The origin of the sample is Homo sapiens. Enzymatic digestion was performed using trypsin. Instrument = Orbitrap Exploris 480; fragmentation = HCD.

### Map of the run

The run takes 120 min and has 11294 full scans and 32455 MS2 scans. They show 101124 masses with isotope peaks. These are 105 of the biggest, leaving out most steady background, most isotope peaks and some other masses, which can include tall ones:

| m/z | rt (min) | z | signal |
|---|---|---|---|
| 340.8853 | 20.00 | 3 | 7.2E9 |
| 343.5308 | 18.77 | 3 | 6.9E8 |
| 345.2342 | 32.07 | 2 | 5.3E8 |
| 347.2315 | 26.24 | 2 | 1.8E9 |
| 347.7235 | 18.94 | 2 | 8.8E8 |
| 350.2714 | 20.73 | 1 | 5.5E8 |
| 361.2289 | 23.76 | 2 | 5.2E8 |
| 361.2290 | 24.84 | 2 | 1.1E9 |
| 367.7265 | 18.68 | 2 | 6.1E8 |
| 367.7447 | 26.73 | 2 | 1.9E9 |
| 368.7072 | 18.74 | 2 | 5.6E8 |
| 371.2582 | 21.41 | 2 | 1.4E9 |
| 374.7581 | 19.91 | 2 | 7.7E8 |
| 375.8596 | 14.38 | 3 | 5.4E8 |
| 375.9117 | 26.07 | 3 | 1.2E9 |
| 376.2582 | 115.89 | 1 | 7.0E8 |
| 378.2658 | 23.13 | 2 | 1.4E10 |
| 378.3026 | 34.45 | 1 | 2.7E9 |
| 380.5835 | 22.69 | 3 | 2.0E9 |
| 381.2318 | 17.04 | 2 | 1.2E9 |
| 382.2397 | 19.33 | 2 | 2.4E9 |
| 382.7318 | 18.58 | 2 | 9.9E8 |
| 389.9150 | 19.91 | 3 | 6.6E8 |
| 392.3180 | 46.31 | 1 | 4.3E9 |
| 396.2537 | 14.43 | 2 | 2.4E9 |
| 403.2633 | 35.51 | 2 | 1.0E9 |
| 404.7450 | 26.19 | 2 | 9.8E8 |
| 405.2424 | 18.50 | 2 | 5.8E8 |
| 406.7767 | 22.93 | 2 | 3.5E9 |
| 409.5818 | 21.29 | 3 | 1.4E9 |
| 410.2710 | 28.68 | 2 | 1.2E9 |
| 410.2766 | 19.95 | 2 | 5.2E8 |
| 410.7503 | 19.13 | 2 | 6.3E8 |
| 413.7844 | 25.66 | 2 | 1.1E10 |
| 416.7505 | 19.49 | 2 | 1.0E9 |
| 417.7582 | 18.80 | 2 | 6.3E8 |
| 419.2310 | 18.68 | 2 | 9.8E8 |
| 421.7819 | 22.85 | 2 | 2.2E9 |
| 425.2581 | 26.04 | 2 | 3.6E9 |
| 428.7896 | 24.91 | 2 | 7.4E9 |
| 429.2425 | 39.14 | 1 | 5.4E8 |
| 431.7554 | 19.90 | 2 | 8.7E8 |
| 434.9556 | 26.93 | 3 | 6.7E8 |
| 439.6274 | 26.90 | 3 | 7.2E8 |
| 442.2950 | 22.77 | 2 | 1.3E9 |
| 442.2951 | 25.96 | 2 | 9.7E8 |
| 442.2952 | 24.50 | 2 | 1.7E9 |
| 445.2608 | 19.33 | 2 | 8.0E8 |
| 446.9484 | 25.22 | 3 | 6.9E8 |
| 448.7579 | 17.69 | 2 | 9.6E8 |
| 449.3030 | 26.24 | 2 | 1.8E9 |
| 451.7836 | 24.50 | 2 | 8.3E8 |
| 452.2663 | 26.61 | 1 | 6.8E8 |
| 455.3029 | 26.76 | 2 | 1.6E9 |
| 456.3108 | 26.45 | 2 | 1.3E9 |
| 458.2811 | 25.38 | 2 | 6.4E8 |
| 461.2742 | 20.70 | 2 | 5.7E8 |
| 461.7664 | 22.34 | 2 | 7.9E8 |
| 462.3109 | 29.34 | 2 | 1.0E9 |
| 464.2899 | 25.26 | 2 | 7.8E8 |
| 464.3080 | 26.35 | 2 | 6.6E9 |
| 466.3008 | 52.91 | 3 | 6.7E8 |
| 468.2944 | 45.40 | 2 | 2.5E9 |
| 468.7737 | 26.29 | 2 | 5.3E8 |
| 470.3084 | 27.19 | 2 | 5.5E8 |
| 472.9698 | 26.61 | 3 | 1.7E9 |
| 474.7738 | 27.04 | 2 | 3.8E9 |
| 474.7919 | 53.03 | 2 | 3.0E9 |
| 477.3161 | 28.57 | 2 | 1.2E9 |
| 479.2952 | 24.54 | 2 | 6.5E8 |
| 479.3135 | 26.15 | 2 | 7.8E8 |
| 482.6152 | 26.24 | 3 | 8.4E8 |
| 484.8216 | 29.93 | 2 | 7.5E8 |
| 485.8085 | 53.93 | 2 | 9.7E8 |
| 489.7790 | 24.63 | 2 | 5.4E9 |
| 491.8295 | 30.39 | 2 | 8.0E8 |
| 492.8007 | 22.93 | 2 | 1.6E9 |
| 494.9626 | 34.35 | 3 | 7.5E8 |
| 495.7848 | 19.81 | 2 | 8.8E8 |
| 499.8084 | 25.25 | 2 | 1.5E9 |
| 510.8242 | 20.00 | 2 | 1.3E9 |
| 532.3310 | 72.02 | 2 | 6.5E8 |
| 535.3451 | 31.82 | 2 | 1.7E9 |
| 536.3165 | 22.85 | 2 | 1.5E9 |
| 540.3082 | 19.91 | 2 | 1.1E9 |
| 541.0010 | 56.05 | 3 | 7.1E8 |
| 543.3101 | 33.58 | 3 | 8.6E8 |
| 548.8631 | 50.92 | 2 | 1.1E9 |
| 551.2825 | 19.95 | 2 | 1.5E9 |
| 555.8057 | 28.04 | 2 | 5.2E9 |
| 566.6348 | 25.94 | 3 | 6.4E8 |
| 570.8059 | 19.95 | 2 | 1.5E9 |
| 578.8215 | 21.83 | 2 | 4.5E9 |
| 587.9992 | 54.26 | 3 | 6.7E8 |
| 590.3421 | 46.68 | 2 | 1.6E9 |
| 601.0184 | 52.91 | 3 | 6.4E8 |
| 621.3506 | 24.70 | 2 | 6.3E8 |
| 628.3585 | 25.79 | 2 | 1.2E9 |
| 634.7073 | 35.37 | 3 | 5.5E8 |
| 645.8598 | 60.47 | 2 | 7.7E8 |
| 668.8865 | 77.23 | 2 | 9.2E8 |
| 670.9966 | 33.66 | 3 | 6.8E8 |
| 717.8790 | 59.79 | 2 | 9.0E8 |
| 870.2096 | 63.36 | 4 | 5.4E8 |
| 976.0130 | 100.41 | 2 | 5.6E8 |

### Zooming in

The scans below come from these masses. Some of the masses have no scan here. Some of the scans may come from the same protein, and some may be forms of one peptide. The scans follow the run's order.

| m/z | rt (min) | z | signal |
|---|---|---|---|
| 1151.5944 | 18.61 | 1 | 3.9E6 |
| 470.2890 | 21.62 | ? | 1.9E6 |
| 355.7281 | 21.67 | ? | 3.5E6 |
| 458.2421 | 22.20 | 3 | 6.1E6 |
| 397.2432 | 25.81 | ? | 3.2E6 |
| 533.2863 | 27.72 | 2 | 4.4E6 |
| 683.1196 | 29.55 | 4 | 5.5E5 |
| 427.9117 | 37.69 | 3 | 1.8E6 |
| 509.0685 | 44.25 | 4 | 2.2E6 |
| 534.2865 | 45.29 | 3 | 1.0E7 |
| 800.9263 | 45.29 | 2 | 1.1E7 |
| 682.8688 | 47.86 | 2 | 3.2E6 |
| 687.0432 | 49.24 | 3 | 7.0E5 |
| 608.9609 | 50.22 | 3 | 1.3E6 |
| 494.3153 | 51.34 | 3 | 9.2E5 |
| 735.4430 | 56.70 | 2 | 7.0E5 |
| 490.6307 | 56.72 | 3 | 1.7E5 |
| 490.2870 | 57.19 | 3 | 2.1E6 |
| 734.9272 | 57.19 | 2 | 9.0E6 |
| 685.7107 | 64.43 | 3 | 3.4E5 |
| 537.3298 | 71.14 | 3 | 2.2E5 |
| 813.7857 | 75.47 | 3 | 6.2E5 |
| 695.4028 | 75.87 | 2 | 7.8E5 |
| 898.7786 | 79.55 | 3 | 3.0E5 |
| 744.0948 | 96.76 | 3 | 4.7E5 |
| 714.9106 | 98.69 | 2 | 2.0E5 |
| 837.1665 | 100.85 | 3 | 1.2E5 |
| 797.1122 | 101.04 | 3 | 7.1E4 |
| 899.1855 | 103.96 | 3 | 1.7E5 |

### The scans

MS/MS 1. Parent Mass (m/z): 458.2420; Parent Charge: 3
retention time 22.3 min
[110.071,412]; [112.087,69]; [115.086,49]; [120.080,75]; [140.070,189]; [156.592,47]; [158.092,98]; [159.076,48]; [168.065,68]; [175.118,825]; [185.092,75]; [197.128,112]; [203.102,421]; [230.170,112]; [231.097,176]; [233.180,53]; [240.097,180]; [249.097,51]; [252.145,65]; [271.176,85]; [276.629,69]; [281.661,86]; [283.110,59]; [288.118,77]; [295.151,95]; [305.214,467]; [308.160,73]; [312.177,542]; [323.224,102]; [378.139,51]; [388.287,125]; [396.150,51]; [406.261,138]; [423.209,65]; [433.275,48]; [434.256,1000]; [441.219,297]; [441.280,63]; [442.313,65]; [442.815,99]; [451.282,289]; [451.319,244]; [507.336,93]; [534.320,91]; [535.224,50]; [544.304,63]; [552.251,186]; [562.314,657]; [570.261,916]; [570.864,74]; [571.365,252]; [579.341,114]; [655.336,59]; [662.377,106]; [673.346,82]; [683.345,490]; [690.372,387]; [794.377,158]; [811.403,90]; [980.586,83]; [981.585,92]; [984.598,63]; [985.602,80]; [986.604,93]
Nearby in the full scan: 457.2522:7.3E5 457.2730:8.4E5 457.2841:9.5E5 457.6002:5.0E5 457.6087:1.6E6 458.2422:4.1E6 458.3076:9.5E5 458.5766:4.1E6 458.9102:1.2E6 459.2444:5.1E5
Sequences that fit:
1) [+304.2071]-EQQIEEHR | 99%
From: Drebrin (DBN1, Q16643)
Fragment assignments: 175.118 (y1); 312.177 (y2); 156.592 (y2++); 441.219 (y3); 570.261 (y4); 683.345 (y5); 811.403 (y6); 434.256 (b1); 562.314 (b2); 690.372 (b3); 158.092 (y1-NH3); 295.151 (y2-NH3); 423.209 (y3-H2O); 552.251 (y4-H2O); 276.629 (y4-H2O++); 794.377 (y6-NH3); 544.304 (b2-H2O); 673.346 (b3-NH3); 406.261 (a1); 534.320 (a2); 662.377 (a3); 378.139 (int EEH-H2O); 396.150 (int EEH); 110.071 (Imm-H); 112.087 (Imm-R-NH3); 305.214 (cleaved tag)

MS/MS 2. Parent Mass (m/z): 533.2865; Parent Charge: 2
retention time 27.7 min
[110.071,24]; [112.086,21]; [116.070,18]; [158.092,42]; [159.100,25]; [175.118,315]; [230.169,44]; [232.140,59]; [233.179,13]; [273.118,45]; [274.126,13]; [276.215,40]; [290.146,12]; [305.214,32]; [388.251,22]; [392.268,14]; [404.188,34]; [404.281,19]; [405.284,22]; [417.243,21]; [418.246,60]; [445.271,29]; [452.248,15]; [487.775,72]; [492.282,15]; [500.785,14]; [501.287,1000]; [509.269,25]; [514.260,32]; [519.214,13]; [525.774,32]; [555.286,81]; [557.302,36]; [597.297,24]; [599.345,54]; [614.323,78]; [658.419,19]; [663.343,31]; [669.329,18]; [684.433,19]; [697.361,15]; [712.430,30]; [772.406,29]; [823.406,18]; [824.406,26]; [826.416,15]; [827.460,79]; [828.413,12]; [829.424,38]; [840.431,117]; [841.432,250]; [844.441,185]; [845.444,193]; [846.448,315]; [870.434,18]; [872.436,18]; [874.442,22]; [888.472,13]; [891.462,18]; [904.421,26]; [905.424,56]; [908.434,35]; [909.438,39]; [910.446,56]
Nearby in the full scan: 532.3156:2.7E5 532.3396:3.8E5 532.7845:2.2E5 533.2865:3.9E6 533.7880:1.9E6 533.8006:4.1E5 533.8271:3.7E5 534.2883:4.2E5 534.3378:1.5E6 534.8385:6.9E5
Sequences that fit:
1) [+304.2071]-M[+15.9949]GPGIDR | 99%
From: Heterogeneous nuclear ribonucleoprotein M (HNRNPM, P52272)
Fragment assignments: 175.118 (y1); 290.146 (y2); 557.302 (y5); 614.323 (y6); 452.248 (b1); 509.269 (b2); 663.343 (b4); 158.092 (y1-NH3); 273.118 (y2-NH3); 597.297 (y6-NH3); 445.271 (b2-CH4SO); 599.345 (b4-CH4SO); 712.430 (b5-CH4SO); 827.460 (b6-CH4SO); 501.287 (precursor-CH4SO++); 112.086 (Imm-R-NH3); 305.214 (cleaved tag)

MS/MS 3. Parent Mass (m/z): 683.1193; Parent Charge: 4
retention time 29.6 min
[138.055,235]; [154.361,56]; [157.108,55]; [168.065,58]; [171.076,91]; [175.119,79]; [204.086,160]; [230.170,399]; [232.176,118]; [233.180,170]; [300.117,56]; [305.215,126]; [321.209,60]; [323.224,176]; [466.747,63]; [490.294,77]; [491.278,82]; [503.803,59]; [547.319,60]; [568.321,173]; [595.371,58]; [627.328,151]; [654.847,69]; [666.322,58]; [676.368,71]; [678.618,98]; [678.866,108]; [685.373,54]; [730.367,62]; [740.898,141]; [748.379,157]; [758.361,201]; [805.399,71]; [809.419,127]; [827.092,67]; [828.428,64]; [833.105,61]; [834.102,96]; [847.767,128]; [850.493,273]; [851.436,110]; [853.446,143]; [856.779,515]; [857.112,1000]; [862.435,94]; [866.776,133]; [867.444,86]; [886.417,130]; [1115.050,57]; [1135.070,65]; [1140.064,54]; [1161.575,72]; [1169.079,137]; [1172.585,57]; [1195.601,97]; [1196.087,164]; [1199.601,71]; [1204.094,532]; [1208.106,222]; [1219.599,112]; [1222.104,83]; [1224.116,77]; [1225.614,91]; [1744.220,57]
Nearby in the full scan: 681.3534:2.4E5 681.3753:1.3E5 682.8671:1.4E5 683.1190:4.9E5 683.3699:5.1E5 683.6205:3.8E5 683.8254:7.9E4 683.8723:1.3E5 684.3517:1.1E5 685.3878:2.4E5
Sequences that fit:
1) [+304.2071]-GAGGEENK[+304.2071]ENERPSAGSK[+304.2071] | 99%
From: Signal recognition particle subunit SRP68 (SRP68, Q9UHB9)
Fragment assignments: 595.371 (y3); 850.493 (y6); 503.803 (y7++); 568.321 (y8++); 685.373 (y13+++); 490.294 (b3); 547.319 (b4); 805.399 (b6); 740.898 (b9++); 862.435 (b11++); 627.328 (b12+++); 678.618 (precursor-H2O++++); 678.866 (precursor-NH3++++); 305.215 (cleaved tag)

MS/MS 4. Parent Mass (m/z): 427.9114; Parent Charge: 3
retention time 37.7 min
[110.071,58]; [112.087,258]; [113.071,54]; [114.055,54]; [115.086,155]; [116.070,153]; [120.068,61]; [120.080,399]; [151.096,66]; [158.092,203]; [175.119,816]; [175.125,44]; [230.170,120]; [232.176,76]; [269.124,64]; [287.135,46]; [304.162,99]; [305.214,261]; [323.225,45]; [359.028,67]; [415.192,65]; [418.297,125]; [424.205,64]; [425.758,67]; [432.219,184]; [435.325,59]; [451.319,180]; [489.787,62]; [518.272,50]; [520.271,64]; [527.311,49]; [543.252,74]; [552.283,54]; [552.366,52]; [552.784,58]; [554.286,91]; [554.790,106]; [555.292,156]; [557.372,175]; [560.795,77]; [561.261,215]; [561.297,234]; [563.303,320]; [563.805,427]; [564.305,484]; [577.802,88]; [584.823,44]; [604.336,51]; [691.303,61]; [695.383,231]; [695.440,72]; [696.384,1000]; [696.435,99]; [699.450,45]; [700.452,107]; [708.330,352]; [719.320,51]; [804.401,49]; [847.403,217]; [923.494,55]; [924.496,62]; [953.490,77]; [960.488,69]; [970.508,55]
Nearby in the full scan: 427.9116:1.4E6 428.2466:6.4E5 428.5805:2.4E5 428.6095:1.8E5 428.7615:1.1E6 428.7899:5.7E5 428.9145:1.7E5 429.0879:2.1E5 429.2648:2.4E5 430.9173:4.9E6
Sequences that fit:
1) [+304.2071]-LRFEQER | 99%
From: Drebrin (DBN1, Q16643) (or a close relative)
Fragment assignments: 175.119 (y1); 304.162 (y2); 432.219 (y3); 561.261 (y4); 708.330 (y5); 418.297 (b1); 425.758 (b4++); 489.787 (b5++); 158.092 (y1-NH3); 287.135 (y2-NH3); 415.192 (y3-NH3); 543.252 (y4-H2O); 691.303 (y5-NH3); 847.403 (y6-NH3); 424.205 (y6-NH3++); 557.372 (b2-NH3); 112.087 (Imm-R-NH3); 120.080 (Imm-F); 305.214 (cleaved tag)

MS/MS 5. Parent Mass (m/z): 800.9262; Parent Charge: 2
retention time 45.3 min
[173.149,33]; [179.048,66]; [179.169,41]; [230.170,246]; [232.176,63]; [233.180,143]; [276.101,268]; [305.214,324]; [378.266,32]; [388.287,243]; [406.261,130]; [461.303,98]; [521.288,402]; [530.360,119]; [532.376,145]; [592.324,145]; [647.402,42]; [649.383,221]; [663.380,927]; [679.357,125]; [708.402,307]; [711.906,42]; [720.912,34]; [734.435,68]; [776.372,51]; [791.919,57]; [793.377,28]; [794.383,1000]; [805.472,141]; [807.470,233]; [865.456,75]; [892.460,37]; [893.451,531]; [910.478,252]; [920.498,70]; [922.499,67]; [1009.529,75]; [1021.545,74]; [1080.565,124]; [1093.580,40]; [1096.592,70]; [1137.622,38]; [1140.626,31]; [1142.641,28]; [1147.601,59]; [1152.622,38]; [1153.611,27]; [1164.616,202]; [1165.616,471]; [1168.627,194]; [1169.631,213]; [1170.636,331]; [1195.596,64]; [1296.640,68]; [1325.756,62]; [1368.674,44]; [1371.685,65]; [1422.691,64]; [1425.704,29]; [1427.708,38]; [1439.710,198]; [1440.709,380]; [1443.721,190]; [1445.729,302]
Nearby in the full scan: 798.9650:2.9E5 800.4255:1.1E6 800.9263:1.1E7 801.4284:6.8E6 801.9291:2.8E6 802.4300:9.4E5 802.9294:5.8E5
Sequences that fit:
1) [+304.2071]-TDASDVK[+304.2071]PC[+57.0215] | 99%
From: Beta-2-glycoprotein 1 (APOH, P02749)
Fragment assignments: 179.048 (y1); 276.101 (y2); 708.402 (y3); 807.470 (y4); 922.499 (y5); 1009.529 (y6); 1080.565 (y7); 1195.596 (y8); 406.261 (b1); 521.288 (b2); 592.324 (b3); 679.357 (b4); 794.383 (b5); 893.451 (b6); 1325.756 (b7); 663.380 (b7++); 711.906 (b8++); 776.372 (b5-H2O); 378.266 (a1); 865.456 (a6); 791.919 (precursor-H2O++); 530.360 (int K[+304.2071]P); 532.376 (int VK[+304.2071]); 647.402 (int DVK[+304.2071]); 734.435 (int SDVK[+304.2071]); 305.214 (cleaved tag)

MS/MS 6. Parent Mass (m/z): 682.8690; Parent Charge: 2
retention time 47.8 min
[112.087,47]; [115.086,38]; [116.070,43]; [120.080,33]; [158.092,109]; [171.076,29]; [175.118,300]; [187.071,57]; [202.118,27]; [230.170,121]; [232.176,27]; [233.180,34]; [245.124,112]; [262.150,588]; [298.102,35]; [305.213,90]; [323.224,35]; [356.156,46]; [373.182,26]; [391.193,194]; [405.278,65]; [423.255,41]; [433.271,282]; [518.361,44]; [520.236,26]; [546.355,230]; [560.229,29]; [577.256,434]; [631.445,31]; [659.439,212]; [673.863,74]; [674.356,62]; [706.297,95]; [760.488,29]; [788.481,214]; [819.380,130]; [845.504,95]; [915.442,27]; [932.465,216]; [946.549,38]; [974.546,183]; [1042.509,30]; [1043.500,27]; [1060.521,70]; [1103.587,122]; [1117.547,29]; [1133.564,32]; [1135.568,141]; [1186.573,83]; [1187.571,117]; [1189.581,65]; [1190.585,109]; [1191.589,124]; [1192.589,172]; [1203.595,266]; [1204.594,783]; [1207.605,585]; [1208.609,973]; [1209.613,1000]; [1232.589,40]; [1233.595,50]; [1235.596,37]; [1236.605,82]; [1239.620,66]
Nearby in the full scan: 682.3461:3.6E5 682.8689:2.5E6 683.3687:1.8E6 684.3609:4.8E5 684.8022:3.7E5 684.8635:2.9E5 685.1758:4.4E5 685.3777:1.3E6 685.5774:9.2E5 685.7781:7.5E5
Sequences that fit:
1) [+304.2071]-QLLEGEESR | 99%
From: Keratin, type II cytoskeletal 1b (KRT77, Q7Z794) (or a close relative), a common contaminant
Fragment assignments: 175.118 (y1); 262.150 (y2); 391.193 (y3); 520.236 (y4); 577.256 (y5); 706.297 (y6); 819.380 (y7); 932.465 (y8); 433.271 (b1); 546.355 (b2); 659.439 (b3); 788.481 (b4); 845.504 (b5); 974.546 (b6); 1103.587 (b7); 158.092 (y1-NH3); 245.124 (y2-NH3); 373.182 (y3-H2O); 560.229 (y5-NH3); 915.442 (y8-NH3); 405.278 (a1); 518.361 (a2); 631.445 (a3); 760.488 (a4); 946.549 (a6); 673.863 (precursor-H2O++); 674.356 (precursor-NH3++); 187.071 (int EG); 112.087 (Imm-R-NH3); 305.213 (cleaved tag)

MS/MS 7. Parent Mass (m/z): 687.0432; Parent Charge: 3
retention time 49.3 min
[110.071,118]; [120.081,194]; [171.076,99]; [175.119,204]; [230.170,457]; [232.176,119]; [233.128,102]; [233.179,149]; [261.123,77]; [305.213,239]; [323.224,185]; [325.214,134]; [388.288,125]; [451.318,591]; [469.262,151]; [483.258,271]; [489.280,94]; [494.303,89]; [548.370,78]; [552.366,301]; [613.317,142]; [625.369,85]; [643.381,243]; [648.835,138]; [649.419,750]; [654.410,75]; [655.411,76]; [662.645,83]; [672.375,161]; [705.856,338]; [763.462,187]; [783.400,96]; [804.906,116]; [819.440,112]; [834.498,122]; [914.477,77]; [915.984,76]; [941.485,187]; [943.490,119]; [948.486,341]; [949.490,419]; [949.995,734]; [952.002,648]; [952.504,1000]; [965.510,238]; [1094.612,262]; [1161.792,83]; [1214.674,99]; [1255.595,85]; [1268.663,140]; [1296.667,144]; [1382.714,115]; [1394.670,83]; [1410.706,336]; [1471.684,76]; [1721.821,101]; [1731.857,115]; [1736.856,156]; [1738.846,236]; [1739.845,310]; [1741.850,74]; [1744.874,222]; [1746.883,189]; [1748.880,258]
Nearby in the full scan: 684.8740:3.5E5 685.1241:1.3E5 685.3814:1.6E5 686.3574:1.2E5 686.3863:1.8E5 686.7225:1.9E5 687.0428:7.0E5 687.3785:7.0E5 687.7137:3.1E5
Sequences that fit:
1) [+304.2071]-GGNRFEPYANPTK[+304.2071] | 99%
From: Heterogeneous nuclear ribonucleoprotein M (HNRNPM, P52272)
Fragment assignments: 451.318 (y1); 552.366 (y2); 649.419 (y3); 325.214 (y3++); 763.462 (y4); 834.498 (y5); 1094.612 (y7); 965.510 (b6); 483.258 (b6++); 613.317 (b8++); 1296.667 (b9); 648.835 (b9++); 1410.706 (b10); 705.856 (b10++); 804.906 (b12++); 672.375 (b4-NH3); 819.440 (b5-NH3); 948.486 (b6-NH3); 1268.663 (a9); 1382.714 (a10); 120.081 (Imm-F); 305.213 (cleaved tag)

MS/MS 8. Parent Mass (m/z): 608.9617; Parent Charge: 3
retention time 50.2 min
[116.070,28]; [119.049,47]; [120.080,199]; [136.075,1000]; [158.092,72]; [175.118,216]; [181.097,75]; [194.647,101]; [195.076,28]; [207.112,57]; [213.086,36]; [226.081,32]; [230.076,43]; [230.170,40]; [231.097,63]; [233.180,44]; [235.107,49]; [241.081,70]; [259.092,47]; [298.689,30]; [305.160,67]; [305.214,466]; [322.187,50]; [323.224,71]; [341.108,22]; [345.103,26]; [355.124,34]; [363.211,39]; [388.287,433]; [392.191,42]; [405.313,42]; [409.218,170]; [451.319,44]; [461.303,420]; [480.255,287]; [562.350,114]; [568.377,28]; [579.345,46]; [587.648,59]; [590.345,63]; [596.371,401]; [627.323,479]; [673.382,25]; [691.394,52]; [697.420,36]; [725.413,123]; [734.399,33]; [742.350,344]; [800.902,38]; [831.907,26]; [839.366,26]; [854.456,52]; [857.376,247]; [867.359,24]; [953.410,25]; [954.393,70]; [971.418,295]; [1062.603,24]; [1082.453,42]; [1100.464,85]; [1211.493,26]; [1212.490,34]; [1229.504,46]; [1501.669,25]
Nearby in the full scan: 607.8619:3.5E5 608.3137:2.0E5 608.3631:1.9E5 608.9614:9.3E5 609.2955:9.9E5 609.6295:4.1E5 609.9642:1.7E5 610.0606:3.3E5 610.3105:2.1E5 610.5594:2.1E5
Sequences that fit:
1) YK[+304.2071]EENDDFASFR | 99%
From: Histidine-rich glycoprotein (HRG, P04196)
Fragment assignments: 175.118 (y1); 322.187 (y2); 409.218 (y3); 480.255 (y4); 627.323 (y5); 742.350 (y6); 857.376 (y7); 971.418 (y8); 1100.464 (y9); 1229.504 (y10); 596.371 (b2); 298.689 (b2++); 725.413 (b3); 363.211 (b3++); 854.456 (b4); 158.092 (y1-NH3); 305.160 (y2-NH3); 392.191 (y3-NH3); 839.366 (y7-H2O); 953.410 (y8-H2O); 954.393 (y8-NH3); 1082.453 (y9-H2O); 1211.493 (y10-H2O); 579.345 (b2-NH3); 568.377 (a2); 697.420 (a3); 207.112 (int SF-CO); 230.076 (int ND); 231.097 (int EE-CO); 235.107 (int SF); 241.081 (int EE-H2O); 259.092 (int EE); 345.103 (int NDD); 562.350 (int K[+304.2071]E); 673.382 (int K[+304.2071]EE-H2O); 691.394 (int K[+304.2071]EE); 120.080 (Imm-F); 136.075 (Imm-Y); 305.214 (cleaved tag); 1212.490 (y10-H2O isotope)

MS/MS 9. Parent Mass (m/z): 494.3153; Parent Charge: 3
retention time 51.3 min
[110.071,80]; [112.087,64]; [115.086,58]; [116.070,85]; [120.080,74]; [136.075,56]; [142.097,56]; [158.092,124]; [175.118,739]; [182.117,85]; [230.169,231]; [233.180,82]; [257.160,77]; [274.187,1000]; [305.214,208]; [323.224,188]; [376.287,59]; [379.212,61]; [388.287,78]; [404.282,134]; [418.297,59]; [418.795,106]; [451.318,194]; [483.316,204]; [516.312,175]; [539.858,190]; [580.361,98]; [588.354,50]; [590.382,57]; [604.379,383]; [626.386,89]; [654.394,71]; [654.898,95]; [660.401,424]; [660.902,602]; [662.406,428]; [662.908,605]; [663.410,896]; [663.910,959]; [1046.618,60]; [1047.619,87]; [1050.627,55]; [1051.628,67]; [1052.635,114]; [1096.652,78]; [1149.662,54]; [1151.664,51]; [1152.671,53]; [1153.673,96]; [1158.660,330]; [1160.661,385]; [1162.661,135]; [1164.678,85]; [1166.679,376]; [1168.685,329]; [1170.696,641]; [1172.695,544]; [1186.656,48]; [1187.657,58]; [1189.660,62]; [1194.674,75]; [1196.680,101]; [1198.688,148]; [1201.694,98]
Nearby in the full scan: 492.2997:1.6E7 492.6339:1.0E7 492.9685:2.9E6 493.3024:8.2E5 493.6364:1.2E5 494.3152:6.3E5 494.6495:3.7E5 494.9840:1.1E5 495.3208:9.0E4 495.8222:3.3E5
Sequences that fit:
1) [+304.2071]-VK[+304.2071]ELEVR | 99%
From: NADH dehydrogenase [ubiquinone] 1 beta subcomplex subunit 5, mitochondrial (NDUFB5, O43674) (or a close relative)
Fragment assignments: 175.118 (y1); 274.187 (y2); 516.312 (y4); 404.282 (b1); 418.795 (b2++); 483.316 (b3++); 539.858 (b4++); 604.379 (b5++); 158.092 (y1-NH3); 257.160 (y2-NH3); 376.287 (a1); 112.087 (Imm-R-NH3); 305.214 (cleaved tag)

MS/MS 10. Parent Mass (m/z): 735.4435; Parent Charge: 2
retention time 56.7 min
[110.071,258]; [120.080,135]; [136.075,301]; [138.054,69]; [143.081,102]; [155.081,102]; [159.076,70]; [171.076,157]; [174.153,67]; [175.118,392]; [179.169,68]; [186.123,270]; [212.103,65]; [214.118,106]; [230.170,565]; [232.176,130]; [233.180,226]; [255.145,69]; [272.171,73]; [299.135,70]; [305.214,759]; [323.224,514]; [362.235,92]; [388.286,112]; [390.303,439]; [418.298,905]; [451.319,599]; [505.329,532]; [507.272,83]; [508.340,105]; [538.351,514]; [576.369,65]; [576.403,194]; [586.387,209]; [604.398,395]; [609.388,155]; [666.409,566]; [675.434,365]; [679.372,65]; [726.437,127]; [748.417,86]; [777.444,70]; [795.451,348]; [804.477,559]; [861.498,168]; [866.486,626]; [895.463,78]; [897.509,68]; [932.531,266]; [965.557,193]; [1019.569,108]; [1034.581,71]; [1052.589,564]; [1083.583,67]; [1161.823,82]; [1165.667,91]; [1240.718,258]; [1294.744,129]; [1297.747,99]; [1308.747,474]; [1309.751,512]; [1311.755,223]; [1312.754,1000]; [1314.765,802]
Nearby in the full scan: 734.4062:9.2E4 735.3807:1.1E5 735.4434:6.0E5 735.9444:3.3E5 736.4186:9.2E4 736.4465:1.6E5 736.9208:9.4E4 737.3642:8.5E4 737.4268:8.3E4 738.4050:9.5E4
Sequences that fit:
1) [+304.2071]-ISVAQ[+0.9840]GASK[+304.2071] | 99%
From: IgGFc-binding protein (FCGBP, Q9Y6R7)
Fragment assignments: 451.319 (y1); 538.351 (y2); 609.388 (y3); 666.409 (y4); 795.451 (y5); 866.486 (y6); 965.557 (y7); 1052.589 (y8); 418.298 (b1); 505.329 (b2); 604.398 (b3); 675.434 (b4); 804.477 (b5); 861.498 (b6); 932.531 (b7); 1019.569 (b8); 777.444 (y5-H2O); 1034.581 (y8-H2O); 586.387 (b3-H2O); 390.303 (a1); 576.403 (a3); 726.437 (precursor-H2O++); 159.076 (int AS); 305.214 (cleaved tag)

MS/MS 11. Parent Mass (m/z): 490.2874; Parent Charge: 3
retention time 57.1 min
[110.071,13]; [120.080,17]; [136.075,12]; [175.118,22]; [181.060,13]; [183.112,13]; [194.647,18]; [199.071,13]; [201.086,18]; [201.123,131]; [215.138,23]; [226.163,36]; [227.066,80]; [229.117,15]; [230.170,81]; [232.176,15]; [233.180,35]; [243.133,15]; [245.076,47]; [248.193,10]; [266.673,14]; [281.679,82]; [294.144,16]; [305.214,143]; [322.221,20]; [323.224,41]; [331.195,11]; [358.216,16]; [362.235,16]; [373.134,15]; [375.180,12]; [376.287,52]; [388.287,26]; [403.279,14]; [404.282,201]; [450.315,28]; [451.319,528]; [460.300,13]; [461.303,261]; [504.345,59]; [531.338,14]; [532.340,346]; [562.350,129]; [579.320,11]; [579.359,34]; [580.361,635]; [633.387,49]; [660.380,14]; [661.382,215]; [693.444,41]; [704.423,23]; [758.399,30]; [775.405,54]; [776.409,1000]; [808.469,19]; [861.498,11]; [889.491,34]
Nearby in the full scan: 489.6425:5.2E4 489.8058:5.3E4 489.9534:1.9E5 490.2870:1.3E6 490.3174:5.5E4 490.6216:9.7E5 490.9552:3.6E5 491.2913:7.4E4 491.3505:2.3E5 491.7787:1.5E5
Sequences that fit:
1) [+304.2071]-VGAEDIEK[+304.2071] | 99%
From: Tumor necrosis factor receptor superfamily member 11B (TNFRSF11B, O00300)
Fragment assignments: 451.319 (y1); 226.163 (y1++); 580.361 (y2); 693.444 (y3); 808.469 (y4); 404.282 (b1); 461.303 (b2); 532.340 (b3); 661.382 (b4); 776.409 (b5); 889.491 (b6); 562.350 (y2-H2O); 281.679 (y2-H2O++); 758.399 (b5-H2O); 376.287 (a1); 504.345 (a3); 633.387 (a4); 861.498 (a6); 201.086 (int AE); 201.123 (int DI-CO); 215.138 (int IE-CO); 227.066 (int ED-H2O); 229.117 (int DI); 243.133 (int IE); 245.076 (int ED); 373.134 (int GAED); 305.214 (cleaved tag)

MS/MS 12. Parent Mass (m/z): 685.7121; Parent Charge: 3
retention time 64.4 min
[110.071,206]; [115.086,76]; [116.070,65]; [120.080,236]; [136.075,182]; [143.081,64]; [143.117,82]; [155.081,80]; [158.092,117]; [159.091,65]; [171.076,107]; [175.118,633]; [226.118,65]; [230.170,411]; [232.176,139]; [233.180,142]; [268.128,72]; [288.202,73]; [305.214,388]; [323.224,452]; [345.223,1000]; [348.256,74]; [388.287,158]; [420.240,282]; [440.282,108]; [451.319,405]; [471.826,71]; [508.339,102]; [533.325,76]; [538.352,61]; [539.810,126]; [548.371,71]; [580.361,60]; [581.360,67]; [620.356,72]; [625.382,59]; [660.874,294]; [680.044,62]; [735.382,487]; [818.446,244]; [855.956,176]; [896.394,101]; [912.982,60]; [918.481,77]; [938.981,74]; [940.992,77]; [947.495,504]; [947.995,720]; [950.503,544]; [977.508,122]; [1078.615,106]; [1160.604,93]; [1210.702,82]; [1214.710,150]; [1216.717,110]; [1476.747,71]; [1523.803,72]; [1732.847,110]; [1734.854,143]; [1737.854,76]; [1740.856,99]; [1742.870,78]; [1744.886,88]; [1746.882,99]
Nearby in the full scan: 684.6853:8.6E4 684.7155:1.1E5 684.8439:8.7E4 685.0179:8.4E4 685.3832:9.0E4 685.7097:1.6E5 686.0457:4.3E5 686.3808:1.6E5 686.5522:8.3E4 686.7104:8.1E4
Sequences that fit:
1) [+304.2071]-DISDIEGEK[+304.2071]DGIR | 99%
From: Hexokinase-2 (HK2, P52789)
Fragment assignments: 175.118 (y1); 288.202 (y2); 345.223 (y3); 1078.615 (y7); 539.810 (y7++); 660.874 (y9++); 818.446 (y12++); 420.240 (b1); 533.325 (b2); 620.356 (b3); 735.382 (b4); 977.508 (b6); 855.956 (b10++); 158.092 (y1-NH3); 305.214 (cleaved tag)

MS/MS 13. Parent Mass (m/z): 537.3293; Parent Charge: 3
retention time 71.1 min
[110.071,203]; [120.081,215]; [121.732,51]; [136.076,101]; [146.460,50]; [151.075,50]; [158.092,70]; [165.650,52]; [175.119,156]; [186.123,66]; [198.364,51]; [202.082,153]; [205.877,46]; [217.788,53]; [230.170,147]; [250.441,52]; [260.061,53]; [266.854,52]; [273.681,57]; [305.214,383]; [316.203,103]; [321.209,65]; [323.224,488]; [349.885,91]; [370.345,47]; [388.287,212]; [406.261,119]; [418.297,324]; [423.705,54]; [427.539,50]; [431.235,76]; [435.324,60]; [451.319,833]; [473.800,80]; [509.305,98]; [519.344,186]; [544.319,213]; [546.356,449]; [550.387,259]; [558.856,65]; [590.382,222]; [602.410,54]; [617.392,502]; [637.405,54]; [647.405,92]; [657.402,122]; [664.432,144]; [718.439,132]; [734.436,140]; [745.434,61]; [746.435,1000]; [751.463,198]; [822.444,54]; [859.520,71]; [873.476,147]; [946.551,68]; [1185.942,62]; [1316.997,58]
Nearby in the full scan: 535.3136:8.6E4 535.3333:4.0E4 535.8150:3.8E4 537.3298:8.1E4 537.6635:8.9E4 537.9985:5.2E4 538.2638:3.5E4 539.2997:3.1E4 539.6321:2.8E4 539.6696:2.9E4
Sequences that fit:
1) [+304.2071]-LQAEISNVK[+304.2071] | 99%
From: Keratin, type II cytoskeletal 1b (KRT77, Q7Z794) (or a close relative), a common contaminant
Fragment assignments: 451.319 (y1); 550.387 (y2); 664.432 (y3); 751.463 (y4); 418.297 (b1); 546.356 (b2); 617.392 (b3); 746.435 (b4); 859.520 (b5); 946.551 (b6); 647.405 (y3-NH3); 734.436 (y4-NH3); 718.439 (a4); 202.082 (int SN); 305.214 (cleaved tag)

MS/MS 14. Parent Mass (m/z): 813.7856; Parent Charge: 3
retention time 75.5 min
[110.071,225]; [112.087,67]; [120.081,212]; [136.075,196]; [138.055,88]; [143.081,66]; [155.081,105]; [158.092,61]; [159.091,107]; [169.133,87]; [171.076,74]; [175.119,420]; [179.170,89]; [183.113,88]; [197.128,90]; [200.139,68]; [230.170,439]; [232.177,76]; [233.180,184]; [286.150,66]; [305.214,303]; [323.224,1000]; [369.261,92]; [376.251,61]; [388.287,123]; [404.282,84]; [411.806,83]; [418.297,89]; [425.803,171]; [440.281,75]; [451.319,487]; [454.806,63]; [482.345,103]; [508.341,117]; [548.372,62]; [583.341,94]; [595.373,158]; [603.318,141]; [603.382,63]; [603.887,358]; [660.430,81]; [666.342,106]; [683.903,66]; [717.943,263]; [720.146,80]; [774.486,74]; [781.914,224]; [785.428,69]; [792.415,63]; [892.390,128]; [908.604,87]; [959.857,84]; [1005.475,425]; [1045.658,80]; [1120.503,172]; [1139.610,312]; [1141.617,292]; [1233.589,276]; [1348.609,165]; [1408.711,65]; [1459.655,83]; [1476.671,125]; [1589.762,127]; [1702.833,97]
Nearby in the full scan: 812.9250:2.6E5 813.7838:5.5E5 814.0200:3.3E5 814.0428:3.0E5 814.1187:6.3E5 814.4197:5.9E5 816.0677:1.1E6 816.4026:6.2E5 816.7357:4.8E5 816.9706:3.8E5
Sequences that fit:
1) [+304.2071]-K[+304.2071]IIQDIDLC[+57.0215]ENSVQR | 99%
From: Tumor necrosis factor receptor superfamily member 11B (TNFRSF11B, O00300)
Fragment assignments: 175.119 (y1); 603.318 (y5); 892.390 (y7); 1005.475 (y8); 1120.503 (y9); 1233.589 (y10); 1348.609 (y11); 1476.671 (y12); 1589.762 (y13); 1702.833 (y14); 369.261 (b1++); 425.803 (b2++); 482.345 (b3++); 603.887 (b5++); 660.430 (b6++); 717.943 (b7++); 774.486 (b8++); 158.092 (y1-NH3); 286.150 (y2-NH3); 1459.655 (y12-NH3); 595.373 (b5-NH3++); 112.087 (Imm-R-NH3); 305.214 (cleaved tag)

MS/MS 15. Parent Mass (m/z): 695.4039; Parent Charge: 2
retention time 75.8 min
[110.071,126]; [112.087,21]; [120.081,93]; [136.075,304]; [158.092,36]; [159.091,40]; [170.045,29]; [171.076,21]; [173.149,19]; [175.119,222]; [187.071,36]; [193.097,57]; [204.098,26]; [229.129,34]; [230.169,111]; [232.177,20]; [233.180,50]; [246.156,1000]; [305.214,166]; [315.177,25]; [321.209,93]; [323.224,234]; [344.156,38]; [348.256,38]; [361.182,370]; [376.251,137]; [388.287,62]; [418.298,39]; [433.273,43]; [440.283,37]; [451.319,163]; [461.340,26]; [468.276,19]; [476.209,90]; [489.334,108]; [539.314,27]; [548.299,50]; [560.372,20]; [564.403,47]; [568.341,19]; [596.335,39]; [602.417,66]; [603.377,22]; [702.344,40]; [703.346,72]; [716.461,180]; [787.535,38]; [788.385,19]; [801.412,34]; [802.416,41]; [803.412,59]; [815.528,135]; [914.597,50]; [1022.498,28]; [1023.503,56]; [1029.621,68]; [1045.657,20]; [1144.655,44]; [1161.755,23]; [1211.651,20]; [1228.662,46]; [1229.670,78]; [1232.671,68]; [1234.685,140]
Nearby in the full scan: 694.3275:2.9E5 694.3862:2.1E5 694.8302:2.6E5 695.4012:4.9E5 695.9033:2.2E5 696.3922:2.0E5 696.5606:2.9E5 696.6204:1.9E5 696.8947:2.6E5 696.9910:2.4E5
Sequences that fit:
1) [+304.2071]-ALLNVVDN[+0.9840]AR | 99%
From: 5'-3' exonuclease PLD3 (PLD3, Q8IV08)
Fragment assignments: 175.119 (y1); 246.156 (y2); 361.182 (y3); 476.209 (y4); 788.385 (y7); 376.251 (b1); 489.334 (b2); 602.417 (b3); 716.461 (b4); 815.528 (b5); 914.597 (b6); 1029.621 (b7); 1144.655 (b8); 158.092 (y1-NH3); 229.129 (y2-NH3); 344.156 (y3-NH3); 348.256 (a1); 461.340 (a2); 787.535 (a5); 187.071 (int N[+0.9840]A); 440.283 (int LLNV); 112.087 (Imm-R-NH3); 305.214 (cleaved tag)

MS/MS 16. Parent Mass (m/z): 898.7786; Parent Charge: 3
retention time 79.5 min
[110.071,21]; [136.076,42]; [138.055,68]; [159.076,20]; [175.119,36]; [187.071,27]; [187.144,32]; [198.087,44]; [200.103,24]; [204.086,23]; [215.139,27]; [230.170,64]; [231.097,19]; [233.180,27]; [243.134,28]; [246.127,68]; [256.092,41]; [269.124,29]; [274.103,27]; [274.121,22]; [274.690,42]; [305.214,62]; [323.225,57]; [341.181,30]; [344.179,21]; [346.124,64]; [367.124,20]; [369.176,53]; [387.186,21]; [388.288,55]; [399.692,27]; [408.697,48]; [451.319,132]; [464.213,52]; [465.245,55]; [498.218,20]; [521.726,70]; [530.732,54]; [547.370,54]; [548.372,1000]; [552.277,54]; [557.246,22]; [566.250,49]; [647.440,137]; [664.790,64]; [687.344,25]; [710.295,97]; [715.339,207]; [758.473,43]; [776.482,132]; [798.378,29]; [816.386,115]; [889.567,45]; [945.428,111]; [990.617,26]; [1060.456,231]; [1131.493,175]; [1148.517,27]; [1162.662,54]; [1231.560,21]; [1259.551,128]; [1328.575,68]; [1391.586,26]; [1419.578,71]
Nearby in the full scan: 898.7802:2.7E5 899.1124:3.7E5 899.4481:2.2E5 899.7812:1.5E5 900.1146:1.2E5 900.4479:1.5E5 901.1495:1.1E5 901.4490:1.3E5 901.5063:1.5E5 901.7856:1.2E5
Sequences that fit:
1) [+304.2071]-C[+57.0215]SYTEDAQC[+57.0215]IDGTIEVPK[+304.2071] | 99%
From: Beta-2-glycoprotein 1 (APOH, P02749)
Fragment assignments: 451.319 (y1); 548.372 (y2); 274.690 (y2++); 647.440 (y3); 776.482 (y4); 889.567 (y5); 990.617 (y6); 1162.662 (y8); 465.245 (b1); 552.277 (b2); 715.339 (b3); 816.386 (b4); 945.428 (b5); 1060.456 (b6); 1131.493 (b7); 1259.551 (b8); 1419.578 (b9); 758.473 (y4-H2O); 798.378 (b4-H2O); 687.344 (a3); 1231.560 (a8); 1391.586 (a9); 159.076 (int GT); 187.071 (int DA); 187.144 (int TI-CO); 200.103 (int AQ); 215.139 (int TI); 231.097 (int TE); 243.134 (int IE); 246.127 (int C[+57.0215]I-CO); 256.092 (int DGT-H2O); 274.103 (int DGT); 274.121 (int C[+57.0215]I); 344.179 (int TIE); 346.124 (int TED); 387.186 (int IDGT); 136.076 (Imm-Y); 305.214 (cleaved tag)

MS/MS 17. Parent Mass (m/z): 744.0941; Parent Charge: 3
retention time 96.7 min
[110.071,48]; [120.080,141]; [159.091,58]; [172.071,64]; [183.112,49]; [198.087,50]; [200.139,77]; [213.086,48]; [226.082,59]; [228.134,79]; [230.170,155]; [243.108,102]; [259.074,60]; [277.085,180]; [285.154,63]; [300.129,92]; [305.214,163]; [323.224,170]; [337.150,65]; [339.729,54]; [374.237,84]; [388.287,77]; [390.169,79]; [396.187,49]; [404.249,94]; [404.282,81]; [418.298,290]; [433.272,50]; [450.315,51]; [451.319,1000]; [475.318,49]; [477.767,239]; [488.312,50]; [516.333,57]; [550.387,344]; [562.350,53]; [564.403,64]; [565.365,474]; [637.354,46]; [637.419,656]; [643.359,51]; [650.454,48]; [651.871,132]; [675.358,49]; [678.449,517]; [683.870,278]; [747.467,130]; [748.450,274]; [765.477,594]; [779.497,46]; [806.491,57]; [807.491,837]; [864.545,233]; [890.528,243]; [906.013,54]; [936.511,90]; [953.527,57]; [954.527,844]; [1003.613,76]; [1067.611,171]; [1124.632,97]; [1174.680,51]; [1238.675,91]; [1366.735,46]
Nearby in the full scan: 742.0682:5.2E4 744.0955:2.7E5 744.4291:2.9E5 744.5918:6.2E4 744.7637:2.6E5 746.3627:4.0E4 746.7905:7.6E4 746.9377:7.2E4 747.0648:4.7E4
Sequences that fit:
1) [+304.2071]-LFLEM[+15.9949]IGNQVQSVK[+304.2071] | 99%
From: Tumor necrosis factor receptor superfamily member 11B (TNFRSF11B, O00300)
Fragment assignments: 451.319 (y1); 550.387 (y2); 637.419 (y3); 765.477 (y4); 864.545 (y5); 418.298 (b1); 565.365 (b2); 678.449 (b3); 807.491 (b4); 954.527 (b5); 1067.611 (b6); 1124.632 (b7); 1238.675 (b8); 1366.735 (b9); 747.467 (y4-H2O); 748.450 (y4-NH3); 374.237 (y4-H2O++); 890.528 (b5-CH4SO); 936.511 (b5-H2O); 1003.613 (b6-CH4SO); 1174.680 (b8-CH4SO); 650.454 (a3); 779.497 (a4); 172.071 (int GN); 200.139 (int QV-CO); 228.134 (int QV); 243.108 (int NQ); 259.074 (int EM[+15.9949]-H2O); 277.085 (int EM[+15.9949]); 285.154 (int IGN); 300.129 (int GNQ); 390.169 (int LEM[+15.9949]); 120.080 (Imm-F); 305.214 (cleaved tag)

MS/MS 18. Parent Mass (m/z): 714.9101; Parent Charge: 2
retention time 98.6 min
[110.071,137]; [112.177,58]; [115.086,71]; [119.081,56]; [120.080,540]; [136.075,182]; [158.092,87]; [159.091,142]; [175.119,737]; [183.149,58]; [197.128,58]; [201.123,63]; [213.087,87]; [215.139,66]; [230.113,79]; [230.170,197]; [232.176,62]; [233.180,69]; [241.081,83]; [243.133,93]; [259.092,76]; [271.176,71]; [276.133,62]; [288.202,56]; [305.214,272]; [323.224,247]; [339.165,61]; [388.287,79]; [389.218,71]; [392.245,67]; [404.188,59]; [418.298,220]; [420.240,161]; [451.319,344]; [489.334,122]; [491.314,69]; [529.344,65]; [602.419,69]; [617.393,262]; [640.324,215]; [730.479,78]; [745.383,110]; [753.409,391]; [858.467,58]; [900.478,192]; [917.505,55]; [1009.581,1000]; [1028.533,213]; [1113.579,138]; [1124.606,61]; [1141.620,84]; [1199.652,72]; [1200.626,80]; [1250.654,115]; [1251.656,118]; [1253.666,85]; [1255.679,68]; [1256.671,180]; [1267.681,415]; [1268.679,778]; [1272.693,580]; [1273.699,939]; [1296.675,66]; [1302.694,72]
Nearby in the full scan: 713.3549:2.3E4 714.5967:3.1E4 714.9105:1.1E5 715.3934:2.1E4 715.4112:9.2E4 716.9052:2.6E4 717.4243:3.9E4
Sequences that fit:
1) [+304.2071]-DGYLFQLLR | 99%
From: Histidine-rich glycoprotein (HRG, P04196)
Fragment assignments: 175.119 (y1); 288.202 (y2); 529.344 (y4); 1009.581 (y8); 420.240 (b1); 640.324 (b3); 753.409 (b4); 900.478 (b5); 1028.533 (b6); 1141.620 (b7); 158.092 (y1-NH3); 271.176 (y2-NH3); 392.245 (a1); 389.218 (int LFQ); 120.080 (Imm-F); 136.075 (Imm-Y); 305.214 (cleaved tag)

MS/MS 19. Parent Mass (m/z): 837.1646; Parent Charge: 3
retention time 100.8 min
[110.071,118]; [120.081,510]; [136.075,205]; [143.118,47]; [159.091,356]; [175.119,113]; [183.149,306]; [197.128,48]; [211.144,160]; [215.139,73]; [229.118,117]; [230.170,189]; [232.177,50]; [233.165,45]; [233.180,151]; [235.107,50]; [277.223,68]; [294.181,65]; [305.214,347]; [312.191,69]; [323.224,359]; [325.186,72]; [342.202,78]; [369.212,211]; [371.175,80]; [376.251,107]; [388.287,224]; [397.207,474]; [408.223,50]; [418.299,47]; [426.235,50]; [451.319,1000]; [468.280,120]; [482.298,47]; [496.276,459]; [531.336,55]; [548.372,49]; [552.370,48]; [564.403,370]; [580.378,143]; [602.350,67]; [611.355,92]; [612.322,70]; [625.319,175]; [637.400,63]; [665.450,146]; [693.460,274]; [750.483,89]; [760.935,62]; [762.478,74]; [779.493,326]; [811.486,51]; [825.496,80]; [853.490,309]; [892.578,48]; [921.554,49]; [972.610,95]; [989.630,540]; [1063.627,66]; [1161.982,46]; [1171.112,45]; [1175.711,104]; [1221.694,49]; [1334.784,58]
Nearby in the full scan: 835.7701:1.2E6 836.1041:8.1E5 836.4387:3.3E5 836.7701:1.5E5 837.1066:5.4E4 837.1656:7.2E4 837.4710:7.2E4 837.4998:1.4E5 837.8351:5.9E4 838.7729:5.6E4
Sequences that fit:
1) K[+304.2071]FIC[+57.0215]PLTGLWPINTLK[+304.2071] | 85%
2) [+304.2071]-KFIC[+57.0215]PLTGLWPINTLK[+304.2071] | 15%
From: Beta-2-glycoprotein 1 (APOH, P02749)
Fragment assignments for the first candidate: 451.319 (y1); 564.403 (y2); 665.450 (y3); 779.493 (y4); 892.578 (y5); 989.630 (y6); 1175.711 (y7); 580.378 (b2); 693.460 (b3); 853.490 (b4); 1063.627 (b6); 1221.694 (b8); 611.355 (b8++); 1334.784 (b9); 760.935 (b10++); 972.610 (y6-NH3); 602.350 (b8-H2O++); 825.496 (a4); 183.149 (int PL-CO); 197.128 (int LT-H2O); 211.144 (int PL); 215.139 (int LT); 294.181 (int PLT-H2O); 312.191 (int PLT); 325.186 (int PIN); 369.212 (int PLTG); 371.175 (int IC[+57.0215]P); 426.235 (int PINT); 482.298 (int PLTGL); 120.081 (Imm-F); 159.091 (Imm-W); 305.214 (cleaved tag)

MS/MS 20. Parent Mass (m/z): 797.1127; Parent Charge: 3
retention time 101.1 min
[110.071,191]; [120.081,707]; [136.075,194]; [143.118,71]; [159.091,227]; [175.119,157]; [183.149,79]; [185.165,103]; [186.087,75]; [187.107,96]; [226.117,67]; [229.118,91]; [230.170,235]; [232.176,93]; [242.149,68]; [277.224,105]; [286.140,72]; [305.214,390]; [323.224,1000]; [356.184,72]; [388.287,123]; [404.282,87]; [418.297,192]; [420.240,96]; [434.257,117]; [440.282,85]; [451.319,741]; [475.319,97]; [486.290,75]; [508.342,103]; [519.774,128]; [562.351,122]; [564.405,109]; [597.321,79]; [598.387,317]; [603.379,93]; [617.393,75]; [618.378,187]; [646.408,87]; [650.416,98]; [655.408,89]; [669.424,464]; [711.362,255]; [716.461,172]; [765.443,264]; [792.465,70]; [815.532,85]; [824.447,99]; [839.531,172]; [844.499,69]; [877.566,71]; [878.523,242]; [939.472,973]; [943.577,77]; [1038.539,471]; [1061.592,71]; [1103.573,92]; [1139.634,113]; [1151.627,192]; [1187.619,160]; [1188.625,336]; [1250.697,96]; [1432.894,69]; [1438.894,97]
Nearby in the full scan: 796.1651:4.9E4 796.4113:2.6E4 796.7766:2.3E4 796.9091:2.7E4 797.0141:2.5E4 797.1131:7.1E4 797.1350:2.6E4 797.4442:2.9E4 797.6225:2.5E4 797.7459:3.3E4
Sequences that fit:
1) [+304.2071]-EYGGLN[+0.9840]VLVN[+0.9840]NAAVAFK[+304.2071] | 55%
2) [+304.2071]-EYGGLN[+0.9840]VLVNN[+0.9840]AAVAFK[+304.2071] | 45%
From: Carbonyl reductase [NADPH] 3 (CBR3, O75828)
Fragment assignments for the first candidate: 451.319 (y1); 598.387 (y2); 669.424 (y3); 839.531 (y5); 1139.634 (y8); 434.257 (b1); 597.321 (b2); 711.362 (b4); 824.447 (b5); 939.472 (b6); 1038.539 (b7); 1151.627 (b8); 1250.697 (b9); 186.087 (int NA); 229.118 (int LN[+0.9840]); 242.149 (int AAV); 286.140 (int GLN[+0.9840]); 120.081 (Imm-F); 136.075 (Imm-Y); 305.214 (cleaved tag)

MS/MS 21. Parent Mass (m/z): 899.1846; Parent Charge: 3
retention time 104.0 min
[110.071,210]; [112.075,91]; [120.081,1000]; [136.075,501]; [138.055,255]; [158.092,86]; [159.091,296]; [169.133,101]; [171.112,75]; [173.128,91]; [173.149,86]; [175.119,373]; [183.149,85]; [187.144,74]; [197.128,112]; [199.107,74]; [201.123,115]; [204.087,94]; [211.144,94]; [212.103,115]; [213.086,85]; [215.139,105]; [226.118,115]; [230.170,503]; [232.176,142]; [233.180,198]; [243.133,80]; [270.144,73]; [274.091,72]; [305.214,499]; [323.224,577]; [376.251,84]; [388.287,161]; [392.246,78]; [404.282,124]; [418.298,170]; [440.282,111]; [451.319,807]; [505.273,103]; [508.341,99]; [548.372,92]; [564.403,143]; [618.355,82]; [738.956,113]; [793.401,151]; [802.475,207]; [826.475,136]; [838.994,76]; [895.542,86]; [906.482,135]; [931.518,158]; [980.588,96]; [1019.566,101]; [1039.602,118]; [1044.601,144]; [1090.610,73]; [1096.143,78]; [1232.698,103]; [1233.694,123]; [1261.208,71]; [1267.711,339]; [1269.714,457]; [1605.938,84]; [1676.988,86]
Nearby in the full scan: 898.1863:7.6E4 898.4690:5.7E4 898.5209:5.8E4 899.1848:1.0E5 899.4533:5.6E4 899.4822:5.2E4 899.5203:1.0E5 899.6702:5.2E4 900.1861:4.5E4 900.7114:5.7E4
Sequences that fit:
1) [+304.2071]-SGGTEGLLAEK[+304.2071]LEALITQTR | 99%
From: Signal recognition particle subunit SRP68 (SRP68, Q9UHB9)
Fragment assignments: 175.119 (y1); 505.273 (y4); 618.355 (y5); 802.475 (y7); 931.518 (y8); 1044.601 (y9); 738.956 (y10++); 1605.938 (y11); 1676.988 (y12); 838.994 (y12++); 895.542 (y13++); 980.588 (y15++); 392.246 (b1); 793.401 (b6); 906.482 (b7); 1019.566 (b8); 1090.610 (b9); 826.475 (b11++); 1039.602 (b15++); 1096.143 (b16++); 1261.208 (b19++); 158.092 (y1-NH3); 305.214 (cleaved tag)

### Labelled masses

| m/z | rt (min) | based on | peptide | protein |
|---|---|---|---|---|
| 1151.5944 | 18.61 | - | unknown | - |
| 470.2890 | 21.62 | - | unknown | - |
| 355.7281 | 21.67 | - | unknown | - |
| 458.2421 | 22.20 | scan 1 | [+304.2071]-EQQIEEHR | DBN1 |
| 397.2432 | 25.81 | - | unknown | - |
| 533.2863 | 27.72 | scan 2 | [+304.2071]-M[+15.9949]GPGIDR | HNRNPM |
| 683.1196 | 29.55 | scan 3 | [+304.2071]-GAGGEENK[+304.2071]ENERPSAGSK[+304.2071] | SRP68 |
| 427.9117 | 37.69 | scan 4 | [+304.2071]-LRFEQER | DBN1 (or a close relative) |
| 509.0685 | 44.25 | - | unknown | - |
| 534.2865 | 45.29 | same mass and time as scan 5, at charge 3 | [+304.2071]-TDASDVK[+304.2071]PC[+57.0215] | APOH |
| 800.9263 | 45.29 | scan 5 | [+304.2071]-TDASDVK[+304.2071]PC[+57.0215] | APOH |
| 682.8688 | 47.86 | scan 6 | [+304.2071]-QLLEGEESR | KRT77 (or a close relative), a contaminant |
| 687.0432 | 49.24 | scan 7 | [+304.2071]-GGNRFEPYANPTK[+304.2071] | HNRNPM |
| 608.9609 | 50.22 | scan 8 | YK[+304.2071]EENDDFASFR | HRG |
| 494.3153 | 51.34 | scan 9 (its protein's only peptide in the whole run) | [+304.2071]-VK[+304.2071]ELEVR | NDUFB5 (or a close relative) (rests on one peptide) |
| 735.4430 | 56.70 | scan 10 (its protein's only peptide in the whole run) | [+304.2071]-ISVAQ[+0.9840]GASK[+304.2071] | FCGBP (rests on one peptide) |
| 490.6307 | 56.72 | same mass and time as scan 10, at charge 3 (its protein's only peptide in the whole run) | [+304.2071]-ISVAQ[+0.9840]GASK[+304.2071] | FCGBP (rests on one peptide) |
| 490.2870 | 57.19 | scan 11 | [+304.2071]-VGAEDIEK[+304.2071] | TNFRSF11B |
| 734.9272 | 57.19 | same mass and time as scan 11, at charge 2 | [+304.2071]-VGAEDIEK[+304.2071] | TNFRSF11B |
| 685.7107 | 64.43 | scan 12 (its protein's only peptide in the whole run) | [+304.2071]-DISDIEGEK[+304.2071]DGIR | HK2 (rests on one peptide) |
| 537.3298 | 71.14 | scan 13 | [+304.2071]-LQAEISNVK[+304.2071] | KRT77 (or a close relative), a contaminant |
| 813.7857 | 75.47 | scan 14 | [+304.2071]-K[+304.2071]IIQDIDLC[+57.0215]ENSVQR | TNFRSF11B |
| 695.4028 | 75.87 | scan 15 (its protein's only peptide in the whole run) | [+304.2071]-ALLNVVDN[+0.9840]AR | PLD3 (rests on one peptide) |
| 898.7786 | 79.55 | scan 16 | [+304.2071]-C[+57.0215]SYTEDAQC[+57.0215]IDGTIEVPK[+304.2071] | APOH |
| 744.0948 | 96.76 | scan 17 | [+304.2071]-LFLEM[+15.9949]IGNQVQSVK[+304.2071] | TNFRSF11B |
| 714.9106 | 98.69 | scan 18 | [+304.2071]-DGYLFQLLR | HRG |
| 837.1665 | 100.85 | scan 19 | K[+304.2071]FIC[+57.0215]PLTGLWPINTLK[+304.2071] (site uncertain) | APOH |
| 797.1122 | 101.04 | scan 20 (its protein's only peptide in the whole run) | [+304.2071]-EYGGLN[+0.9840]VLVN[+0.9840]NAAVAFK[+304.2071] (site uncertain) | CBR3 (rests on one peptide) |
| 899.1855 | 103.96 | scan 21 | [+304.2071]-SGGTEGLLAEK[+304.2071]LEALITQTR | SRP68 |

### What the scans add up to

- Scans 1 and 4: 2 peptides of Drebrin (DBN1, Q16643). These scans cover residues 204-210 and 229-236 of its 649 residues. 1 of the peptides could also come from a close relative.
- Scans 2 and 7: 2 peptides of Heterogeneous nuclear ribonucleoprotein M (HNRNPM, P52272). These scans cover residues 57-69 and 404-410 of its 730 residues.
- Scans 3 and 21: 2 peptides of Signal recognition particle subunit SRP68 (SRP68, Q9UHB9). These scans cover residues 32-49 and 267-286 of its 627 residues.
- Scans 5, 16 and 19: 3 peptides of Beta-2-glycoprotein 1 (APOH, P02749). These scans cover residues 63-78, 307-324 and 337-345 of its 345 residues.
- Scans 6 and 13: 2 peptides of Keratin, type II cytoskeletal 1b (KRT77, Q7Z794), a common contaminant. These scans cover residues 392-400 and 468-476 of its 578 residues.
- Scans 8 and 18: 2 peptides of Histidine-rich glycoprotein (HRG, P04196). These scans cover residues 44-52 and 165-176 of its 525 residues.
- Scans 11, 14 and 17: 3 peptides of Tumor necrosis factor receptor superfamily member 11B (TNFRSF11B, O00300). These scans cover residues 269-283, 307-314 and 384-397 of its 401 residues.